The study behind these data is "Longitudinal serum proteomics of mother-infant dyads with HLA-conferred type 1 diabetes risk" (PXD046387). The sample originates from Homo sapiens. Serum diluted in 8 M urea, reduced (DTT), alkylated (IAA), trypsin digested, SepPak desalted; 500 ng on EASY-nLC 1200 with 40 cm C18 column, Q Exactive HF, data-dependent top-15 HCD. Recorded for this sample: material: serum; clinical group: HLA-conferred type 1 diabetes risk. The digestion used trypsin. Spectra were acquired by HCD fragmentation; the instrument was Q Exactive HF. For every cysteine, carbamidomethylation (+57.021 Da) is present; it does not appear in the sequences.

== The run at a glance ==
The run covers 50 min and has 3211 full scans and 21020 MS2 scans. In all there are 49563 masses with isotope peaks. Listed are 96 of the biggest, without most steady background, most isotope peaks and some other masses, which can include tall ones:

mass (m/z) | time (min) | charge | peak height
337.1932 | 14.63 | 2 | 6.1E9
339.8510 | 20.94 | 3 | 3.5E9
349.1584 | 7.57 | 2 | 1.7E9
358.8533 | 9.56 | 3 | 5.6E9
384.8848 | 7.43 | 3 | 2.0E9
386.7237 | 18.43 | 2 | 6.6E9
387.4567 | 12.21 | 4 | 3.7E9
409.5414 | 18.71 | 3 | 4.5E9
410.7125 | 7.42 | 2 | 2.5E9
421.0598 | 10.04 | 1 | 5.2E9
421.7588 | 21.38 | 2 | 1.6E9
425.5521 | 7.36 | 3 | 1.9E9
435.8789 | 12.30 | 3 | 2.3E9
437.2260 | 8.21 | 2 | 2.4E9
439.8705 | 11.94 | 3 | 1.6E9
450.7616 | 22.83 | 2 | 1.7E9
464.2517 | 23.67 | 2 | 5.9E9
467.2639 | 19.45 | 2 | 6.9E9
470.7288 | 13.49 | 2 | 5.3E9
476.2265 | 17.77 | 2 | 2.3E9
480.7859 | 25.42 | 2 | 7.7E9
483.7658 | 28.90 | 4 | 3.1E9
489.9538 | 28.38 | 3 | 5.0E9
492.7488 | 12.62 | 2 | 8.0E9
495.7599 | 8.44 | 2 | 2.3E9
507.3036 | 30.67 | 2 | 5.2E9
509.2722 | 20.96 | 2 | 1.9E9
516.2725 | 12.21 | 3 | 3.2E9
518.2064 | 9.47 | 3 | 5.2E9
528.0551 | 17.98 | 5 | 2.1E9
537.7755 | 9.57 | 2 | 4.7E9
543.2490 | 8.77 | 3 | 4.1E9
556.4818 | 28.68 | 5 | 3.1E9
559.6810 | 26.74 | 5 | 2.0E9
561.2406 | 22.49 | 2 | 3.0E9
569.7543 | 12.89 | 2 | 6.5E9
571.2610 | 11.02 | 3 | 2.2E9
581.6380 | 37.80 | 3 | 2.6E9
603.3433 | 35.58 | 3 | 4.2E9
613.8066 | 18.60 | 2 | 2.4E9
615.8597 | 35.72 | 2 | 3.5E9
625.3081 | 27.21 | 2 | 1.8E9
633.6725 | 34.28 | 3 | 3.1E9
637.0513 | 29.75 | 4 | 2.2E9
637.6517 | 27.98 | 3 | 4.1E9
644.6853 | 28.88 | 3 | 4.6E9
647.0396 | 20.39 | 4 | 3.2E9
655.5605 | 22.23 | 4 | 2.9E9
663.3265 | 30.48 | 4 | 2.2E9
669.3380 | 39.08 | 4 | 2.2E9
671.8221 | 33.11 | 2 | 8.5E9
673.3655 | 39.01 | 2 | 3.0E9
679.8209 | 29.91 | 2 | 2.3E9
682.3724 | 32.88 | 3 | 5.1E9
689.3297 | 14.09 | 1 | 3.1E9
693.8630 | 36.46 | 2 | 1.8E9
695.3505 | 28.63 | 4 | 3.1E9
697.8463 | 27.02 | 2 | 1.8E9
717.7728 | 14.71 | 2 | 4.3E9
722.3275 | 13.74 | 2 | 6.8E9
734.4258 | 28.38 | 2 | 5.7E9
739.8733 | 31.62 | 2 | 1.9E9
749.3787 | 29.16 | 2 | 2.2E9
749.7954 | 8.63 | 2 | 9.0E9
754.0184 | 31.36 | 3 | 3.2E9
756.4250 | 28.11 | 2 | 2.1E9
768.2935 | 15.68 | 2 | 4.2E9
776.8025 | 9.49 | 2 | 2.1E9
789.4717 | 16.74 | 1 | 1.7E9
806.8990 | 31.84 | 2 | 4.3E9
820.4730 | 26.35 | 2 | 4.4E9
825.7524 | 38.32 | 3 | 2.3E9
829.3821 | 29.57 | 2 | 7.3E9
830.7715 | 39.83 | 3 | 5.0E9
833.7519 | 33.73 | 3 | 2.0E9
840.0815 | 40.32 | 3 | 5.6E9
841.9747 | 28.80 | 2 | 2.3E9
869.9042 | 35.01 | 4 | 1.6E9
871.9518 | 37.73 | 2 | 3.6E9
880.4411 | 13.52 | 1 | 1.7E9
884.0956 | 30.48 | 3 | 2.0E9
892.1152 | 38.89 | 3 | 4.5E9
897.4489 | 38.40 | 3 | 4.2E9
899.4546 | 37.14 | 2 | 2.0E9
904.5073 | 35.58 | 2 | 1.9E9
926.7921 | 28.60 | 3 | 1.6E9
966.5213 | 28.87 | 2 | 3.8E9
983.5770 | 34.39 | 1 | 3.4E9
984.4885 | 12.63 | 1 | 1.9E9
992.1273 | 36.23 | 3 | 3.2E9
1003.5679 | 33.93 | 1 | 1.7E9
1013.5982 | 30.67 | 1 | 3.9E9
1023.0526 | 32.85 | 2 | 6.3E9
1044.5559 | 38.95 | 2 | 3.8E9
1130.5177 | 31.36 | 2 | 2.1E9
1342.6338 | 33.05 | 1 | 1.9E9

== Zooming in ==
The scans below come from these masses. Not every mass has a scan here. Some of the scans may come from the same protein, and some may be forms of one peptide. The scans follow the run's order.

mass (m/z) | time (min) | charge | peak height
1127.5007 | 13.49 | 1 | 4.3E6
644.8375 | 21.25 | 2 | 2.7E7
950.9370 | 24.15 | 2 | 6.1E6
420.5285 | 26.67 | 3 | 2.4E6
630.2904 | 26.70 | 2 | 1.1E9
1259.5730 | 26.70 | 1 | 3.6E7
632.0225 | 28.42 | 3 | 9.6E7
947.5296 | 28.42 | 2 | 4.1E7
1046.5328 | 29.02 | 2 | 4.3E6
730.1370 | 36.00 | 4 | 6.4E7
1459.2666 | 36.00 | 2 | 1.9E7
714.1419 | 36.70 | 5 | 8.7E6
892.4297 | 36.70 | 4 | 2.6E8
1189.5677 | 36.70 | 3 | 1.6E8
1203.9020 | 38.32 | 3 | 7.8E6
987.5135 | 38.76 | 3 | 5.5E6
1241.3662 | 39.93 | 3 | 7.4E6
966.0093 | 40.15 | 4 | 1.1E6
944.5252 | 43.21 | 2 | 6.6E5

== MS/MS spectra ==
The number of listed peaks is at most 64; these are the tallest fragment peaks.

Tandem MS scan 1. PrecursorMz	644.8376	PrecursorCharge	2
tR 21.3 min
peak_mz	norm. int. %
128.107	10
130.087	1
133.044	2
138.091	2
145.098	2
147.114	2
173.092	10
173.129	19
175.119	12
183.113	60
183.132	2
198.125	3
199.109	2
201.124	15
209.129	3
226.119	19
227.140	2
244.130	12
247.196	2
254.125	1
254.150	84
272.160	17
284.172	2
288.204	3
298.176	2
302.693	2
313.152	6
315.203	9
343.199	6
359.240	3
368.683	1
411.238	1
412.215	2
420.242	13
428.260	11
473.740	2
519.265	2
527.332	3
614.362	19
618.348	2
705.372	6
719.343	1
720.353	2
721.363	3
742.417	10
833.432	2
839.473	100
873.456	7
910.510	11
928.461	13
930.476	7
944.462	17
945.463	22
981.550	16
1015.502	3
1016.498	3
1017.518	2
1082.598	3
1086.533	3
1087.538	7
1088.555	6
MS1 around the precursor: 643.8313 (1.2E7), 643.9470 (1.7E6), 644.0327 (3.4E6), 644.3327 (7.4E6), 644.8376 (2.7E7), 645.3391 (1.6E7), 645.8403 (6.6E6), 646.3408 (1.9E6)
Interpreted peaks: y1 +R at 175.12 | y2 +L at 288.20 | y3 +A at 359.24 | y4 +C at 519.27 | y5 +V at 618.35 | y6 +S at 705.37 | y7 +Q at 833.43 | y8++ +P[Oxidation] at 473.74 | y9 +A at 1017.52 | y10 +A at 1088.56 | b2 +VT at 201.12 | b3 +A at 272.16 | b4 +A at 343.20 | y8-H2O at 928.46 | b2-H2O at 183.11 | b3-H2O at 254.15 | a2 at 173.13 | a4 at 315.20 | internal TA-CO at 145.10 | internal TA at 173.09 | internal TAA-H2O at 226.12 | internal TAA at 244.13 | internal AP[Oxidation]Q at 313.15 | C(cam) immonium at 133.04
Peptide call: VTAAP[Oxidation]QSVCALR [90%]
Protein: Alpha-2-macroglobulin (A2M, P01023)

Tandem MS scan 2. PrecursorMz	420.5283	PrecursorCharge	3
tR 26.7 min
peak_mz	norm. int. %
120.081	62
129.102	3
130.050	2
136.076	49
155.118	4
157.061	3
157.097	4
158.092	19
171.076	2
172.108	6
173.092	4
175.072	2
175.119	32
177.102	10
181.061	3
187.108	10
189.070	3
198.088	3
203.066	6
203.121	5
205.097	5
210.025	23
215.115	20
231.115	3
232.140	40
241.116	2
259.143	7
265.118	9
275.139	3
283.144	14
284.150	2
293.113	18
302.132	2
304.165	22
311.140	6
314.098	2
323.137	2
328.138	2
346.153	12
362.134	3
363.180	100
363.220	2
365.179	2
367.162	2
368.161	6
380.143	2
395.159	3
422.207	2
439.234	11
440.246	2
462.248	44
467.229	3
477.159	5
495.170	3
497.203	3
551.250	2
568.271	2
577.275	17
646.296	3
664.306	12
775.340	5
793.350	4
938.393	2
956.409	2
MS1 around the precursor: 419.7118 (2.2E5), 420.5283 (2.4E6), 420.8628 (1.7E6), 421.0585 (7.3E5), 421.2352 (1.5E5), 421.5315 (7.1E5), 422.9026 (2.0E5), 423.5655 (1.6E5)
Interpreted peaks: y1 +R at 175.12 | y2 +G at 232.14 | y3 +M at 363.18 | y4 +V at 462.25 | y5 +D at 577.28 | y6 +S at 664.31 | y7 +E at 793.35 | y8 +Y at 956.41 | b2 +VG at 157.10 | b3 +F at 304.17 | b4 +Y at 467.23 | y1-NH3 at 158.09 | y2-NH3 at 215.12 | y3-NH3 at 346.15 | y6-H2O at 646.30 | y7-H2O at 775.34 | a2 at 129.10 | a4 at 439.23 | internal SD-CO at 175.07 | internal GF-CO at 177.10 | internal MG at 189.07 | internal SD at 203.07 | internal VM-CO at 203.12 | internal GF at 205.10 | internal VM at 231.12 | internal YE-CO at 265.12 | internal FY-CO at 283.14 | internal YE at 293.11 | internal SDV at 302.13 | internal FY at 311.14 | internal YES-H2O at 362.13 | internal GFY at 368.16 | internal YES at 380.14 | internal YESD at 495.17 | internal GFYE at 497.20 | F immonium at 120.08 | Y immonium at 136.08
Peptide call: VGFYESDVMGR [99%]
Protein: Alpha-2-macroglobulin (A2M, P01023)

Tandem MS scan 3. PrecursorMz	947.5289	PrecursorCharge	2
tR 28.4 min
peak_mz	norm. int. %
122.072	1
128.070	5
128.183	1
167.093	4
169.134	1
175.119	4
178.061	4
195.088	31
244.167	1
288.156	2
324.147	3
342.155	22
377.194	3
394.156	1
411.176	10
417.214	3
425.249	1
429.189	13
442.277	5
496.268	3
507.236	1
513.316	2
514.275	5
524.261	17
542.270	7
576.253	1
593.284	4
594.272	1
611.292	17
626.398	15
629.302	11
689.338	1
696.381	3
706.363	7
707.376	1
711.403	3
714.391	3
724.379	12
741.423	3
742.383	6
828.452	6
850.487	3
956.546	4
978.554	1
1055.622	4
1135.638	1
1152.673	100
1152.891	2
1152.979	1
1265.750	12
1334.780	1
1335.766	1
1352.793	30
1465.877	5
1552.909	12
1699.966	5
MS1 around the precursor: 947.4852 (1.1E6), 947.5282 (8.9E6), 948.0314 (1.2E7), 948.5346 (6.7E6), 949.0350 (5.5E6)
Interpreted peaks: y1 +R at 175.12 | y4 +PVA at 442.28 | y5 +A at 513.32 | y6 +I at 626.40 | y7 +D at 741.42 | y8 +S at 828.45 | y9 +K at 956.55 | y10 +V at 1055.62 | y11 +P at 1152.67 | y12 +I at 1265.75 | y13 +S at 1352.79 | y14 +I at 1465.88 | y15 +S at 1552.91 | y16 +F at 1699.97 | y16++ at 850.49 | b2 +GH at 195.09 | b3 +F at 342.16 | b4 +S at 429.19 | b5 +I at 542.27 | b6 +S at 629.30 | b7 +I at 742.38 | y4-NH3 at 425.25 | y13-H2O at 1334.78 | y13-NH3 at 1335.77 | b3-H2O at 324.15 | b4-H2O at 411.18 | b5-H2O at 524.26 | b6-H2O at 611.29 | b7-H2O at 724.38 | b11-H2O at 1135.64 | a2 at 167.09 | a5 at 514.28 | a7 at 714.39 | internal SIS at 288.16
Peptide call: GHFSISIPVKSDIAPVAR [99%]
Protein: Alpha-2-macroglobulin (A2M, P01023)

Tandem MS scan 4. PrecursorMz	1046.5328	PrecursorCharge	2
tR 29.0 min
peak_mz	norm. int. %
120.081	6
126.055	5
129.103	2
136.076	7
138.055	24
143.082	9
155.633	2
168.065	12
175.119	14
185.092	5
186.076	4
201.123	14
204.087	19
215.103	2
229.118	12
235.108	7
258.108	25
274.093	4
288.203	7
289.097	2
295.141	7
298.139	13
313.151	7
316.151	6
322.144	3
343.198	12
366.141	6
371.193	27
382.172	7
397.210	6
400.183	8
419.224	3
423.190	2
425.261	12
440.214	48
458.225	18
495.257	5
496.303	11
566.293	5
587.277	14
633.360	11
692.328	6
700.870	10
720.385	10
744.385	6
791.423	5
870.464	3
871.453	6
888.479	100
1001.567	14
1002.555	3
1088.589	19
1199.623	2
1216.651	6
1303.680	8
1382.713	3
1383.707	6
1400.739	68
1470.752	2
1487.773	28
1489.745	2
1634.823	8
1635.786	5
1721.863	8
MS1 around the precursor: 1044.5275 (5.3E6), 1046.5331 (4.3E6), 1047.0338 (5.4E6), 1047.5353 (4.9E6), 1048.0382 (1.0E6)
Interpreted peaks: y1 +R at 175.12 | y2 +L at 288.20 | y3 +H at 425.26 | y4 +A at 496.30 | y5 +H at 633.36 | y6 +S at 720.39 | y7 +A at 791.42 | y8 +P at 888.48 | y9 +L at 1001.57 | y10 +S at 1088.59 | y11 +Q at 1216.65 | y12 +S at 1303.68 | y13 +P at 1400.74 | y13++ at 700.87 | y14 +S at 1487.77 | y14++ at 744.39 | y15 +F at 1634.82 | y16 +S at 1721.86 | b1 +[Carbamyl]-V at 143.08 | b2 +D at 258.11 | b3 +L at 371.19 | b4 +S at 458.23 | b6 +FS at 692.33 | y8-H2O at 870.46 | y8-NH3 at 871.45 | y11-NH3 at 1199.62 | y13-H2O at 1382.71 | y13-NH3 at 1383.71 | y14-NH3 at 1470.75 | b4-H2O at 440.21 | b5-H2O at 587.28 | a3 at 343.20 | internal SP at 185.09 | internal LS at 201.12 | internal DL at 229.12 | internal SF at 235.11 | internal PSQ-H2O at 295.14 | internal DLS-H2O at 298.14 | internal PSQ at 313.15 | internal DLS at 316.15 | internal SPSQ at 400.18 | F immonium at 120.08
Peptide call: [Carbamyl]-VDLSFSPSQSLPASHAHLR [90%]
Protein: Alpha-2-macroglobulin (A2M, P01023)

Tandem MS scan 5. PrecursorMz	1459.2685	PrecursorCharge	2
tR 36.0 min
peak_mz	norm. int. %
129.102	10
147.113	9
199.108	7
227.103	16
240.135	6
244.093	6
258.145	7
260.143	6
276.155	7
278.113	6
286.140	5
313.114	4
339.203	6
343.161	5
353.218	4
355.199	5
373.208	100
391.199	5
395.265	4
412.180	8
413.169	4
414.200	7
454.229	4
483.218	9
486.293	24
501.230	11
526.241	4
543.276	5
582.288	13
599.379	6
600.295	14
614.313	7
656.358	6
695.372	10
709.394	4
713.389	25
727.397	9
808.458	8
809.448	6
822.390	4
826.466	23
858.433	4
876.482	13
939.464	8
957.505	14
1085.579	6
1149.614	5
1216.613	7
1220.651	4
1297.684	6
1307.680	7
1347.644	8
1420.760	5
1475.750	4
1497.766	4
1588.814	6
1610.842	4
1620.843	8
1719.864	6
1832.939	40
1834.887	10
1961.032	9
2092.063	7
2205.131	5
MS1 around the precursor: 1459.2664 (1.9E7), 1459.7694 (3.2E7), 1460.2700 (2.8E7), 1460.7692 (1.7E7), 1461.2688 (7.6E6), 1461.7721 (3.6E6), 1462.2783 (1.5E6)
Interpreted peaks: y1 +K at 147.11 | y2 +E at 276.16 | y3 +P at 373.21 | y4 +L at 486.29 | y5 +L at 599.38 | y7 +YN at 876.48 | y10 +SSV at 1149.61 | y11 +A at 1220.65 | y12 +S at 1307.68 | y13 +L at 1420.76 | y15 +AE at 1620.84 | y17 +PD at 1832.94 | y18 +K at 1961.03 | y19 +M at 2092.06 | b3 +AVD at 286.14 | b4 +Q at 414.20 | b5 +S at 501.23 | b6 +V at 600.30 | b7 +L at 713.39 | b8 +L at 826.47 | b9 +M at 957.51 | b12 +KPD at 1297.68 | b14 +AE at 1497.77 | b15 +L at 1610.84 | b21 at 2205.13 | b23++ +NL at 1216.61 | y1-H2O at 129.10 | y3-H2O at 355.20 | b5-H2O at 483.22 | b6-H2O at 582.29 | b7-H2O at 695.37 | b8-H2O at 808.46 | b8-NH3 at 809.45 | a3 at 258.15 | internal PE-CO at 199.11 | internal PE at 227.10 | internal DQ at 244.09 | internal MK at 260.14 | internal YN at 278.11 | internal VDQ at 343.16 | internal YNL at 391.20 | internal PDAE at 413.17
Peptide call: AVDQSVLLMKPDAELSASSVYNLLPEK [99%]
Protein: Alpha-2-macroglobulin (A2M, P01023)

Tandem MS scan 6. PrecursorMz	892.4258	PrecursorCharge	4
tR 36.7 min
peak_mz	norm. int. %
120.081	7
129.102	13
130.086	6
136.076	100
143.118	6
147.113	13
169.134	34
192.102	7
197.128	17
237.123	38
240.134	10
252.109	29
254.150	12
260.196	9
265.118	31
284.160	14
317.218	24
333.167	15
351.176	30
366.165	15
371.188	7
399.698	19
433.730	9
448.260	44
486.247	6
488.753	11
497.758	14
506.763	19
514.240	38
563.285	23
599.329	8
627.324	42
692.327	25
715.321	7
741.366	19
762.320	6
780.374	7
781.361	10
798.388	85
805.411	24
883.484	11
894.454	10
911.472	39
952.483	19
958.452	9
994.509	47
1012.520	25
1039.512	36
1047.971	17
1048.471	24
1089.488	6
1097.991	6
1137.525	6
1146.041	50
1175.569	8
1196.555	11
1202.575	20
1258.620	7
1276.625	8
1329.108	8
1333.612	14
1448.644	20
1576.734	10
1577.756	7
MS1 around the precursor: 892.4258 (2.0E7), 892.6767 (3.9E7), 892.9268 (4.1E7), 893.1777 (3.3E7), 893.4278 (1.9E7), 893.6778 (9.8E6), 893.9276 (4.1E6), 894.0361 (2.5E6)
Interpreted peaks: y1 +K at 147.11 | y2 +L at 260.20 | y3 +G at 317.22 | y4 +M at 448.26 | y5 +D at 563.29 | y6 +E at 692.33 | y7 +L at 805.41 | y8 +F at 952.48 | y9 +S at 1039.51 | y10 +Y at 1202.58 | y11 +M at 1333.61 | y12 +D at 1448.64 | y13 +K at 1576.73 | y18++ at 1047.97 | y20++ +PV at 1146.04 | y21++ +T at 1196.56 | b2 +HN at 252.11 | b3 +V at 351.18 | b4 +Y at 514.24 | b5 +I at 627.32 | b6 +N at 741.37 | b6++ at 371.19 | b7 +G at 798.39 | b7++ at 399.70 | b8 +I at 911.47 | b9 +T at 1012.52 | b9++ at 506.76 | b11 +YT at 1276.63 | y1-H2O at 129.10 | y1-NH3 at 130.09 | y20-NH3++ at 1137.53 | b3-H2O at 333.17 | b7-H2O at 780.37 | b7-NH3 at 781.36 | b8-NH3 at 894.45 | b9-H2O at 994.51 | b9-H2O++ at 497.76 | b11-H2O at 1258.62 | a4 at 486.25 | a5 at 599.33 | internal PV-CO at 169.13 | internal PV at 197.13 | internal TY-CO at 237.12 | internal TY at 265.12 | internal PVS at 284.16 | internal TYT at 366.17 | F immonium at 120.08 | Y immonium at 136.08 | y18++ isotope at 1048.47
Peptide call: HNVYINGITYTPVSSTNEKDMYSFLEDMGLK [99%]
Protein: Alpha-2-macroglobulin (A2M, P01023)

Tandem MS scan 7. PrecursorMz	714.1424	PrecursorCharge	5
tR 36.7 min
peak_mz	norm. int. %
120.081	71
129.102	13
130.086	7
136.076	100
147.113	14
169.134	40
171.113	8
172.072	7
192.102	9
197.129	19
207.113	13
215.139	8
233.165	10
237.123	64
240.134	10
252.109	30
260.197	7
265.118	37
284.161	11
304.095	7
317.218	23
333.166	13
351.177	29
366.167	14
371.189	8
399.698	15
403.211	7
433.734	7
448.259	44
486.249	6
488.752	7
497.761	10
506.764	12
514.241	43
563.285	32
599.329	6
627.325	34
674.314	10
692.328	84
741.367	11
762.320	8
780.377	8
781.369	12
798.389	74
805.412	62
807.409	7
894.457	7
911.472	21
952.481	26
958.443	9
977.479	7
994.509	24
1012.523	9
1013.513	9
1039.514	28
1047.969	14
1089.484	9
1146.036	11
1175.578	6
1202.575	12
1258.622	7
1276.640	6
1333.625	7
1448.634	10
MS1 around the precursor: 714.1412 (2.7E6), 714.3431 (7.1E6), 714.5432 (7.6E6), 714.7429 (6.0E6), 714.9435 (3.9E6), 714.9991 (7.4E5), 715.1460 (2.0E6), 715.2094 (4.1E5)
Same neutral mass as scan 6, at another charge and at about the same time. Shared peaks include scan 6's y7, y8, y9, y10, y11, y12, y18++ and y20++.
Interpreted peaks: y1 +K at 147.11 | y2 +L at 260.20 | y3 +G at 317.22 | y4 +M at 448.26 | y5 +D at 563.29 | y6 +E at 692.33 | y7 +L at 805.41 | y7++ at 403.21 | y8 +F at 952.48 | y9 +S at 1039.51 | y10 +Y at 1202.58 | y11 +M at 1333.63 | y12 +D at 1448.63 | y18++ at 1047.97 | y20++ +PV at 1146.04 | b2 +HN at 252.11 | b3 +V at 351.18 | b4 +Y at 514.24 | b5 +I at 627.33 | b6 +N at 741.37 | b6++ at 371.19 | b7 +G at 798.39 | b7++ at 399.70 | b8 +I at 911.47 | b9 +T at 1012.52 | b9++ at 506.76 | b10 +Y at 1175.58 | b11 +T at 1276.64 | y1-H2O at 129.10 | y1-NH3 at 130.09 | y6-H2O at 674.31 | b3-H2O at 333.17 | b7-H2O at 780.38 | b7-NH3 at 781.37 | b9-H2O at 994.51 | b9-H2O++ at 497.76 | b11-H2O at 1258.62 | a4 at 486.25 | a5 at 599.33 | internal PV-CO at 169.13 | internal GI at 171.11 | internal NG at 172.07 | internal PV at 197.13 | internal IT at 215.14 | internal TY-CO at 237.12 | internal TY at 265.12 | internal PVS at 284.16 | internal DMG at 304.10 | internal TYT at 366.17 | F immonium at 120.08 | Y immonium at 136.08
Peptide call: HNVYINGITYTPVSSTNEKDMYSFLEDMGLK [99%]
Protein: Alpha-2-macroglobulin (A2M, P01023)

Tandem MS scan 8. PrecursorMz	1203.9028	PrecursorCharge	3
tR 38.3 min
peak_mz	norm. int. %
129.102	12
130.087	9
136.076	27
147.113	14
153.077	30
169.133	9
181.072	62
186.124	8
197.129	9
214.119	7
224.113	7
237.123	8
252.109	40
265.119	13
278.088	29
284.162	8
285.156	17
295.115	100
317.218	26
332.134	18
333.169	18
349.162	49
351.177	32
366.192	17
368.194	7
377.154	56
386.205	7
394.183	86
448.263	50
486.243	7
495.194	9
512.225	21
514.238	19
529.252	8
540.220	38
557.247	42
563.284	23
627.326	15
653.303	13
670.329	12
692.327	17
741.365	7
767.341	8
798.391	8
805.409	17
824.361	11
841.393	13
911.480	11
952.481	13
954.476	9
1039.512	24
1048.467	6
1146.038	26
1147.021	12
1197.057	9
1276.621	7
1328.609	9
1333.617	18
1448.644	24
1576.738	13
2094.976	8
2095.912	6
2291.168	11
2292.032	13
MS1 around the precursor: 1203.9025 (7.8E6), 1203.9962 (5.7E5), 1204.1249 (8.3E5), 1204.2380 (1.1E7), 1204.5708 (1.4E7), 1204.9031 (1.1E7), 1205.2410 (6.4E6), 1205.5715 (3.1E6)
Against scan 7, the neutral mass is about 43.01 Da heavier. Recurring here: scan 7's y5, y6, y7, y8, y9, y11, y12 and y20++. Moved by the same mass: that scan's b2 to 295.12, b3 to 394.18, b4 to 557.25, b5 to 670.33, b7 to 841.39.
Interpreted peaks: y1 +K at 147.11 | y3 +GL at 317.22 | y4 +M at 448.26 | y5 +D at 563.28 | y6 +E at 692.33 | y7 +L at 805.41 | y8 +F at 952.48 | y9 +S at 1039.51 | y11 +MY at 1333.62 | y12 +D at 1448.64 | y13 +K at 1576.74 | y20++ at 1146.04 | y23++ +TYT at 1328.61 | b1 +[Carbamyl]-H at 181.07 | b2 +N at 295.12 | b3 +V at 394.18 | b4 +Y at 557.25 | b5 +I at 670.33 | b7 +NG at 841.39 | b8 +I at 954.48 | y1-H2O at 129.10 | y1-NH3 at 130.09 | b2-NH3 at 278.09 | b3-NH3 at 377.15 | b4-NH3 at 540.22 | b5-NH3 at 653.30 | b6-NH3 at 767.34 | b7-NH3 at 824.36 | a1 at 153.08 | a3 at 366.19 | a4 at 529.25 | internal PV-CO at 169.13 | internal NV-CO at 186.12 | internal PV at 197.13 | internal NV at 214.12 | internal TY-CO at 237.12 | internal TY at 265.12 | internal PVS at 284.16 | internal ING at 285.16 | internal NGIT at 386.21 | Y immonium at 136.08
Peptide call: [Carbamyl]-HNVYINGITYTPVSSTNEKDMYSFLEDMGLK [90%]
Protein: Alpha-2-macroglobulin (A2M, P01023)

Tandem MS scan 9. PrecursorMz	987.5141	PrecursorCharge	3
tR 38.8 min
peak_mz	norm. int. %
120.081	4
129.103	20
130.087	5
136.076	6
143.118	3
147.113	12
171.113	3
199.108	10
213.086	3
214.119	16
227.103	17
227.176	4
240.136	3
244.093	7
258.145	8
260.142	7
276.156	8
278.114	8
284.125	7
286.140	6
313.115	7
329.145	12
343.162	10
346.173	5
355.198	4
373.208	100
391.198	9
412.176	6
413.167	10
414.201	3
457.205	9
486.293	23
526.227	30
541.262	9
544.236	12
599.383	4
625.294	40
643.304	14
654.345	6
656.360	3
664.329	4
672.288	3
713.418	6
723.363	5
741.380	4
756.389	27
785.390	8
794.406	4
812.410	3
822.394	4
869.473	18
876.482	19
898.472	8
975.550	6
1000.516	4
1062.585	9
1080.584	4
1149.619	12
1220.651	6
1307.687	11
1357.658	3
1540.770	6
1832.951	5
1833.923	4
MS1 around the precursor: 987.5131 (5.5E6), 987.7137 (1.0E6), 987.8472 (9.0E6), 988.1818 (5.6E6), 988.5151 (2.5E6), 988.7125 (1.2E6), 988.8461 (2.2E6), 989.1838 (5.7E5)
Against scan 5, this peptide measures about 43.00 Da heavier. Shared peaks include that scan's y2, y3, y4, y5, y7, y10, y11 and y12. Shifted by that mass: that scan's b3 to 329.15, b4 to 457.21, b5 to 544.24, b6 to 643.30, b7 to 756.39.
Interpreted peaks: y1 +K at 147.11 | y2 +E at 276.16 | y3 +P at 373.21 | y4 +L at 486.29 | y5 +L at 599.38 | y6 +N at 713.42 | y7 +Y at 876.48 | y8 +V at 975.55 | y9 +S at 1062.59 | y10 +S at 1149.62 | y11 +A at 1220.65 | y12 +S at 1307.69 | y12++ at 654.35 | b2 +[Carbamyl]-AV at 214.12 | b3 +D at 329.15 | b4 +Q at 457.21 | b5 +S at 544.24 | b6 +V at 643.30 | b7 +L at 756.39 | b8 +L at 869.47 | b9 +M at 1000.52 | b14 at 1540.77 | y1-H2O at 129.10 | y1-NH3 at 130.09 | y2-H2O at 258.15 | y3-H2O at 355.20 | b5-H2O at 526.23 | b6-H2O at 625.29 | internal PE-CO at 199.11 | internal PD at 213.09 | internal PE at 227.10 | internal LL at 227.18 | internal DQ at 244.09 | internal MK at 260.14 | internal YN at 278.11 | internal PDA at 284.13 | internal VDQ at 343.16 | internal YNL at 391.20 | internal PDAE at 413.17 | Y immonium at 136.08
Peptide call: [Carbamyl]-AVDQSVLLMKPDAELSASSVYNLLPEK [90%]
Protein: Alpha-2-macroglobulin (A2M, P01023)

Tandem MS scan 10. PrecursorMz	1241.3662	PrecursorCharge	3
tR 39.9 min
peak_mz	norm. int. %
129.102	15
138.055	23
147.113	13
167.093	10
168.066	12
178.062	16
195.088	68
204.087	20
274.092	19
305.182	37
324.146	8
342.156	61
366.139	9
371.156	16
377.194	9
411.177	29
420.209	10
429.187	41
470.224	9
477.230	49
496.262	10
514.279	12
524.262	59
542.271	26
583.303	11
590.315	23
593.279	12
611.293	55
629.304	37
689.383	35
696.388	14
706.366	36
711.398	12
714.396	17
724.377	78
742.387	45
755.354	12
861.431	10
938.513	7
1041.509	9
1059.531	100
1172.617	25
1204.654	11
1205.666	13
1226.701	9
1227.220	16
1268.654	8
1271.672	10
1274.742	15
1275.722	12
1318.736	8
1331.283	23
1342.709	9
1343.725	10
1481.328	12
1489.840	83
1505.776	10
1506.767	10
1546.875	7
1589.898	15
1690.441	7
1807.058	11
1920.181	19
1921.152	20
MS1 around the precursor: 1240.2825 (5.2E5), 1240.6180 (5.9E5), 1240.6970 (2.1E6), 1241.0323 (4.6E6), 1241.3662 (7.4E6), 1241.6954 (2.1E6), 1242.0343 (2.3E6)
Interpreted peaks: y1 +K at 147.11 | y3 +SA at 305.18 | y4 +D at 420.21 | y5 +G at 477.23 | y6 +I at 590.32 | y7 +V at 689.38 | y9 +GD at 861.43 | y11 +PT at 1059.53 | y12 +L at 1172.62 | y13 +V at 1271.67 | y14 +A at 1342.71 | y15 +Y at 1505.78 | y24++ at 1226.70 | y29++ at 1489.84 | y31++ +SI at 1589.90 | b2 +GH at 195.09 | b3 +F at 342.16 | b4 +S at 429.19 | b5 +I at 542.27 | b6 +S at 629.30 | b7 +I at 742.39 | b9 +PV at 938.51 | b12 +KSD at 1268.65 | b24++ at 1274.74 | b25++ +L at 1331.28 | y1-H2O at 129.10 | y11-H2O at 1041.51 | y25-NH3++ at 1275.72 | y26-H2O++ at 1318.74 | y29-NH3++ at 1481.33 | b3-H2O at 324.15 | b4-H2O at 411.18 | b5-H2O at 524.26 | b6-H2O at 611.29 | b7-H2O at 724.38 | a2 at 167.09 | a5 at 514.28 | a7 at 714.40 | internal PTGD at 371.16 | internal PTGDV at 470.22 | y15 isotope at 1506.77
Peptide call: GHFSISIPVKSDIAPVARLLIYAVLPTGDVIGDSAK as its M+2 isotope [99%]
Protein: Alpha-2-macroglobulin (A2M, P01023)

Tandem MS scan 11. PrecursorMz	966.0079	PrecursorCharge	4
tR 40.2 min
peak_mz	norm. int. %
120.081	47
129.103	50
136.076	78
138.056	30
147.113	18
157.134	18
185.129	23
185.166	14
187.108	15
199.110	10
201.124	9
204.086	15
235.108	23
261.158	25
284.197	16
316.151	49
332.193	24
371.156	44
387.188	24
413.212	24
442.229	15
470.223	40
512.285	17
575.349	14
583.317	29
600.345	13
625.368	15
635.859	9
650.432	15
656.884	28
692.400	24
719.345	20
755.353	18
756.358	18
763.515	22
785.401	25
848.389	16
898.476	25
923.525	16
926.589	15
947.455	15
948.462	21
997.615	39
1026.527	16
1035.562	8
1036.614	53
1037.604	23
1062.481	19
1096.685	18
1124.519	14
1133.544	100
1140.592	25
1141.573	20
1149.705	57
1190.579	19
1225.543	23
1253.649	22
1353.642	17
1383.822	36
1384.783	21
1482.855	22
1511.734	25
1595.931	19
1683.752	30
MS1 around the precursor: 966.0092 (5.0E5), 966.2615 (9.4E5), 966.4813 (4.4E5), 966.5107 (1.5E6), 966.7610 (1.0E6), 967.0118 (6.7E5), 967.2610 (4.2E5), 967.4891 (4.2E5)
Interpreted peaks: y1 +K at 147.11 | y2 +N at 261.16 | y3 +A at 332.19 | y6 +NCL at 719.35 | y7 +E at 848.39 | y8 +V at 947.46 | y9 +D at 1062.48 | y10 +Y at 1225.54 | y11 +K at 1353.64 | y13 +SA at 1511.73 | y13++ at 756.36 | y15 +GD at 1683.75 | y17++ +VI at 948.46 | y21++ at 1133.54 | b3 +SDI at 316.15 | b4 +A at 387.19 | b6 +PV at 583.32 | b9 +ARL at 923.53 | b10 +L at 1036.61 | b11 +I at 1149.71 | b11++ at 575.35 | b12++ +Y at 656.88 | b13 +A at 1383.82 | b13++ at 692.40 | b14 +V at 1482.86 | b15 +L at 1595.93 | y1-H2O at 129.10 | y21-H2O++ at 1124.52 | internal IA-CO at 157.13 | internal IA at 185.13 | internal YA at 235.11 | internal AVL at 284.20 | internal PTGD at 371.16 | internal PTGDV at 470.22 | internal PVARLL at 650.43 | Y immonium at 136.08
Peptide call: SDIAPVARLLIYAVLPTGDVIGDSAKYDVENCLANK [99%]
Protein: Alpha-2-macroglobulin (A2M, P01023)

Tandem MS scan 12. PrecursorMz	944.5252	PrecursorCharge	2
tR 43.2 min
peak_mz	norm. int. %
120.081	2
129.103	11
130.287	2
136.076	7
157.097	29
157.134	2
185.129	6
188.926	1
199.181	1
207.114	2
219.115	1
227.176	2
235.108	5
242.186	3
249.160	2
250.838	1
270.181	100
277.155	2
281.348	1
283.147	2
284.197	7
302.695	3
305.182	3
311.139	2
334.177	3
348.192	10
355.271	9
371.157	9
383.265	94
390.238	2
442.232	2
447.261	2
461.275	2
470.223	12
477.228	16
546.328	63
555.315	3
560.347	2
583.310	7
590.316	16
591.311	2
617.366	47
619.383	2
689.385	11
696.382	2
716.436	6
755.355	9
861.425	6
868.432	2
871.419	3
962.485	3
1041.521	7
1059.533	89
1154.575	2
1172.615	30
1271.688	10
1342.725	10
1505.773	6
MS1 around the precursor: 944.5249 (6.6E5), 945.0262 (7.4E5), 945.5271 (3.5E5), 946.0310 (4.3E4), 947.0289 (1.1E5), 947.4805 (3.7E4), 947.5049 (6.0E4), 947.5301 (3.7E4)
Interpreted peaks: y3 +SAK at 305.18 | y5 +GD at 477.23 | y6 +I at 590.32 | y7 +V at 689.39 | y9 +GD at 861.43 | y10 +T at 962.49 | y11 +P at 1059.53 | y12 +L at 1172.62 | y13 +V at 1271.69 | y14 +A at 1342.73 | y15 +Y at 1505.77 | b1 +[Carbamyl]-L at 157.10 | b2 +L at 270.18 | b3 +I at 383.27 | b4 +Y at 546.33 | b5 +A at 617.37 | b6 +V at 716.44 | y11-H2O at 1041.52 | a1 at 129.10 | a2 at 242.19 | a3 at 355.27 | internal LI-CO at 199.18 | internal YA-CO at 207.11 | internal LI at 227.18 | internal YA at 235.11 | internal IY-CO at 249.16 | internal IY at 277.16 | internal AVL at 284.20 | internal YAV at 334.18 | internal IYA at 348.19 | internal PTGD at 371.16 | internal LIY at 390.24 | internal IYAV at 447.26 | internal LIYA at 461.28 | internal PTGDV at 470.22 | internal PTGDVI at 583.31 | Y immonium at 136.08
Peptide call: [Carbamyl]-LLIYAVLPTGDVIGDSAK [90%]
Protein: Alpha-2-macroglobulin (A2M, P01023)

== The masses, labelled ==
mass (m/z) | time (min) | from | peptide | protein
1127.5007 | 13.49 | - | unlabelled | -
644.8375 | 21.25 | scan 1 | VTAAP[Oxidation]QSVCALR | A2M
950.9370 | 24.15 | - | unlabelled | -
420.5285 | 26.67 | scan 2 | VGFYESDVMGR | A2M
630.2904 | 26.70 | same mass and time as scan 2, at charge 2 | VGFYESDVMGR | A2M
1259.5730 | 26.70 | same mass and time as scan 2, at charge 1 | VGFYESDVMGR | A2M
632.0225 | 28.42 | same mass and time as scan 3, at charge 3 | GHFSISIPVKSDIAPVAR | A2M
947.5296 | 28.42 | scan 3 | GHFSISIPVKSDIAPVAR | A2M
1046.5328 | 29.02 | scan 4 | [Carbamyl]-VDLSFSPSQSLPASHAHLR | A2M
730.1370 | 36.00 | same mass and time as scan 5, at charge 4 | AVDQSVLLMKPDAELSASSVYNLLPEK | A2M
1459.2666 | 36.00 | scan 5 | AVDQSVLLMKPDAELSASSVYNLLPEK | A2M
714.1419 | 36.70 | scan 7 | HNVYINGITYTPVSSTNEKDMYSFLEDMGLK | A2M
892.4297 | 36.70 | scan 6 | HNVYINGITYTPVSSTNEKDMYSFLEDMGLK | A2M
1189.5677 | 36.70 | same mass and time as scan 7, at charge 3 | HNVYINGITYTPVSSTNEKDMYSFLEDMGLK | A2M
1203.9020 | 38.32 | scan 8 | [Carbamyl]-HNVYINGITYTPVSSTNEKDMYSFLEDMGLK | A2M
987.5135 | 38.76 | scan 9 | [Carbamyl]-AVDQSVLLMKPDAELSASSVYNLLPEK | A2M
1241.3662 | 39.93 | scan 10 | GHFSISIPVKSDIAPVARLLIYAVLPTGDVIGDSAK as its M+2 isotope | A2M
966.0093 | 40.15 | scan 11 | SDIAPVARLLIYAVLPTGDVIGDSAKYDVENCLANK | A2M
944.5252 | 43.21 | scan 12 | [Carbamyl]-LLIYAVLPTGDVIGDSAK | A2M

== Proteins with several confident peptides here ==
- Scans 1, 2, 3, 4, 5, 6, 7, 8, 9, 10, 11 and 12: 9 peptides of Alpha-2-macroglobulin (A2M, P01023). These scans cover residues 522-625, 646-676 and 705-715 of its 1474 residues.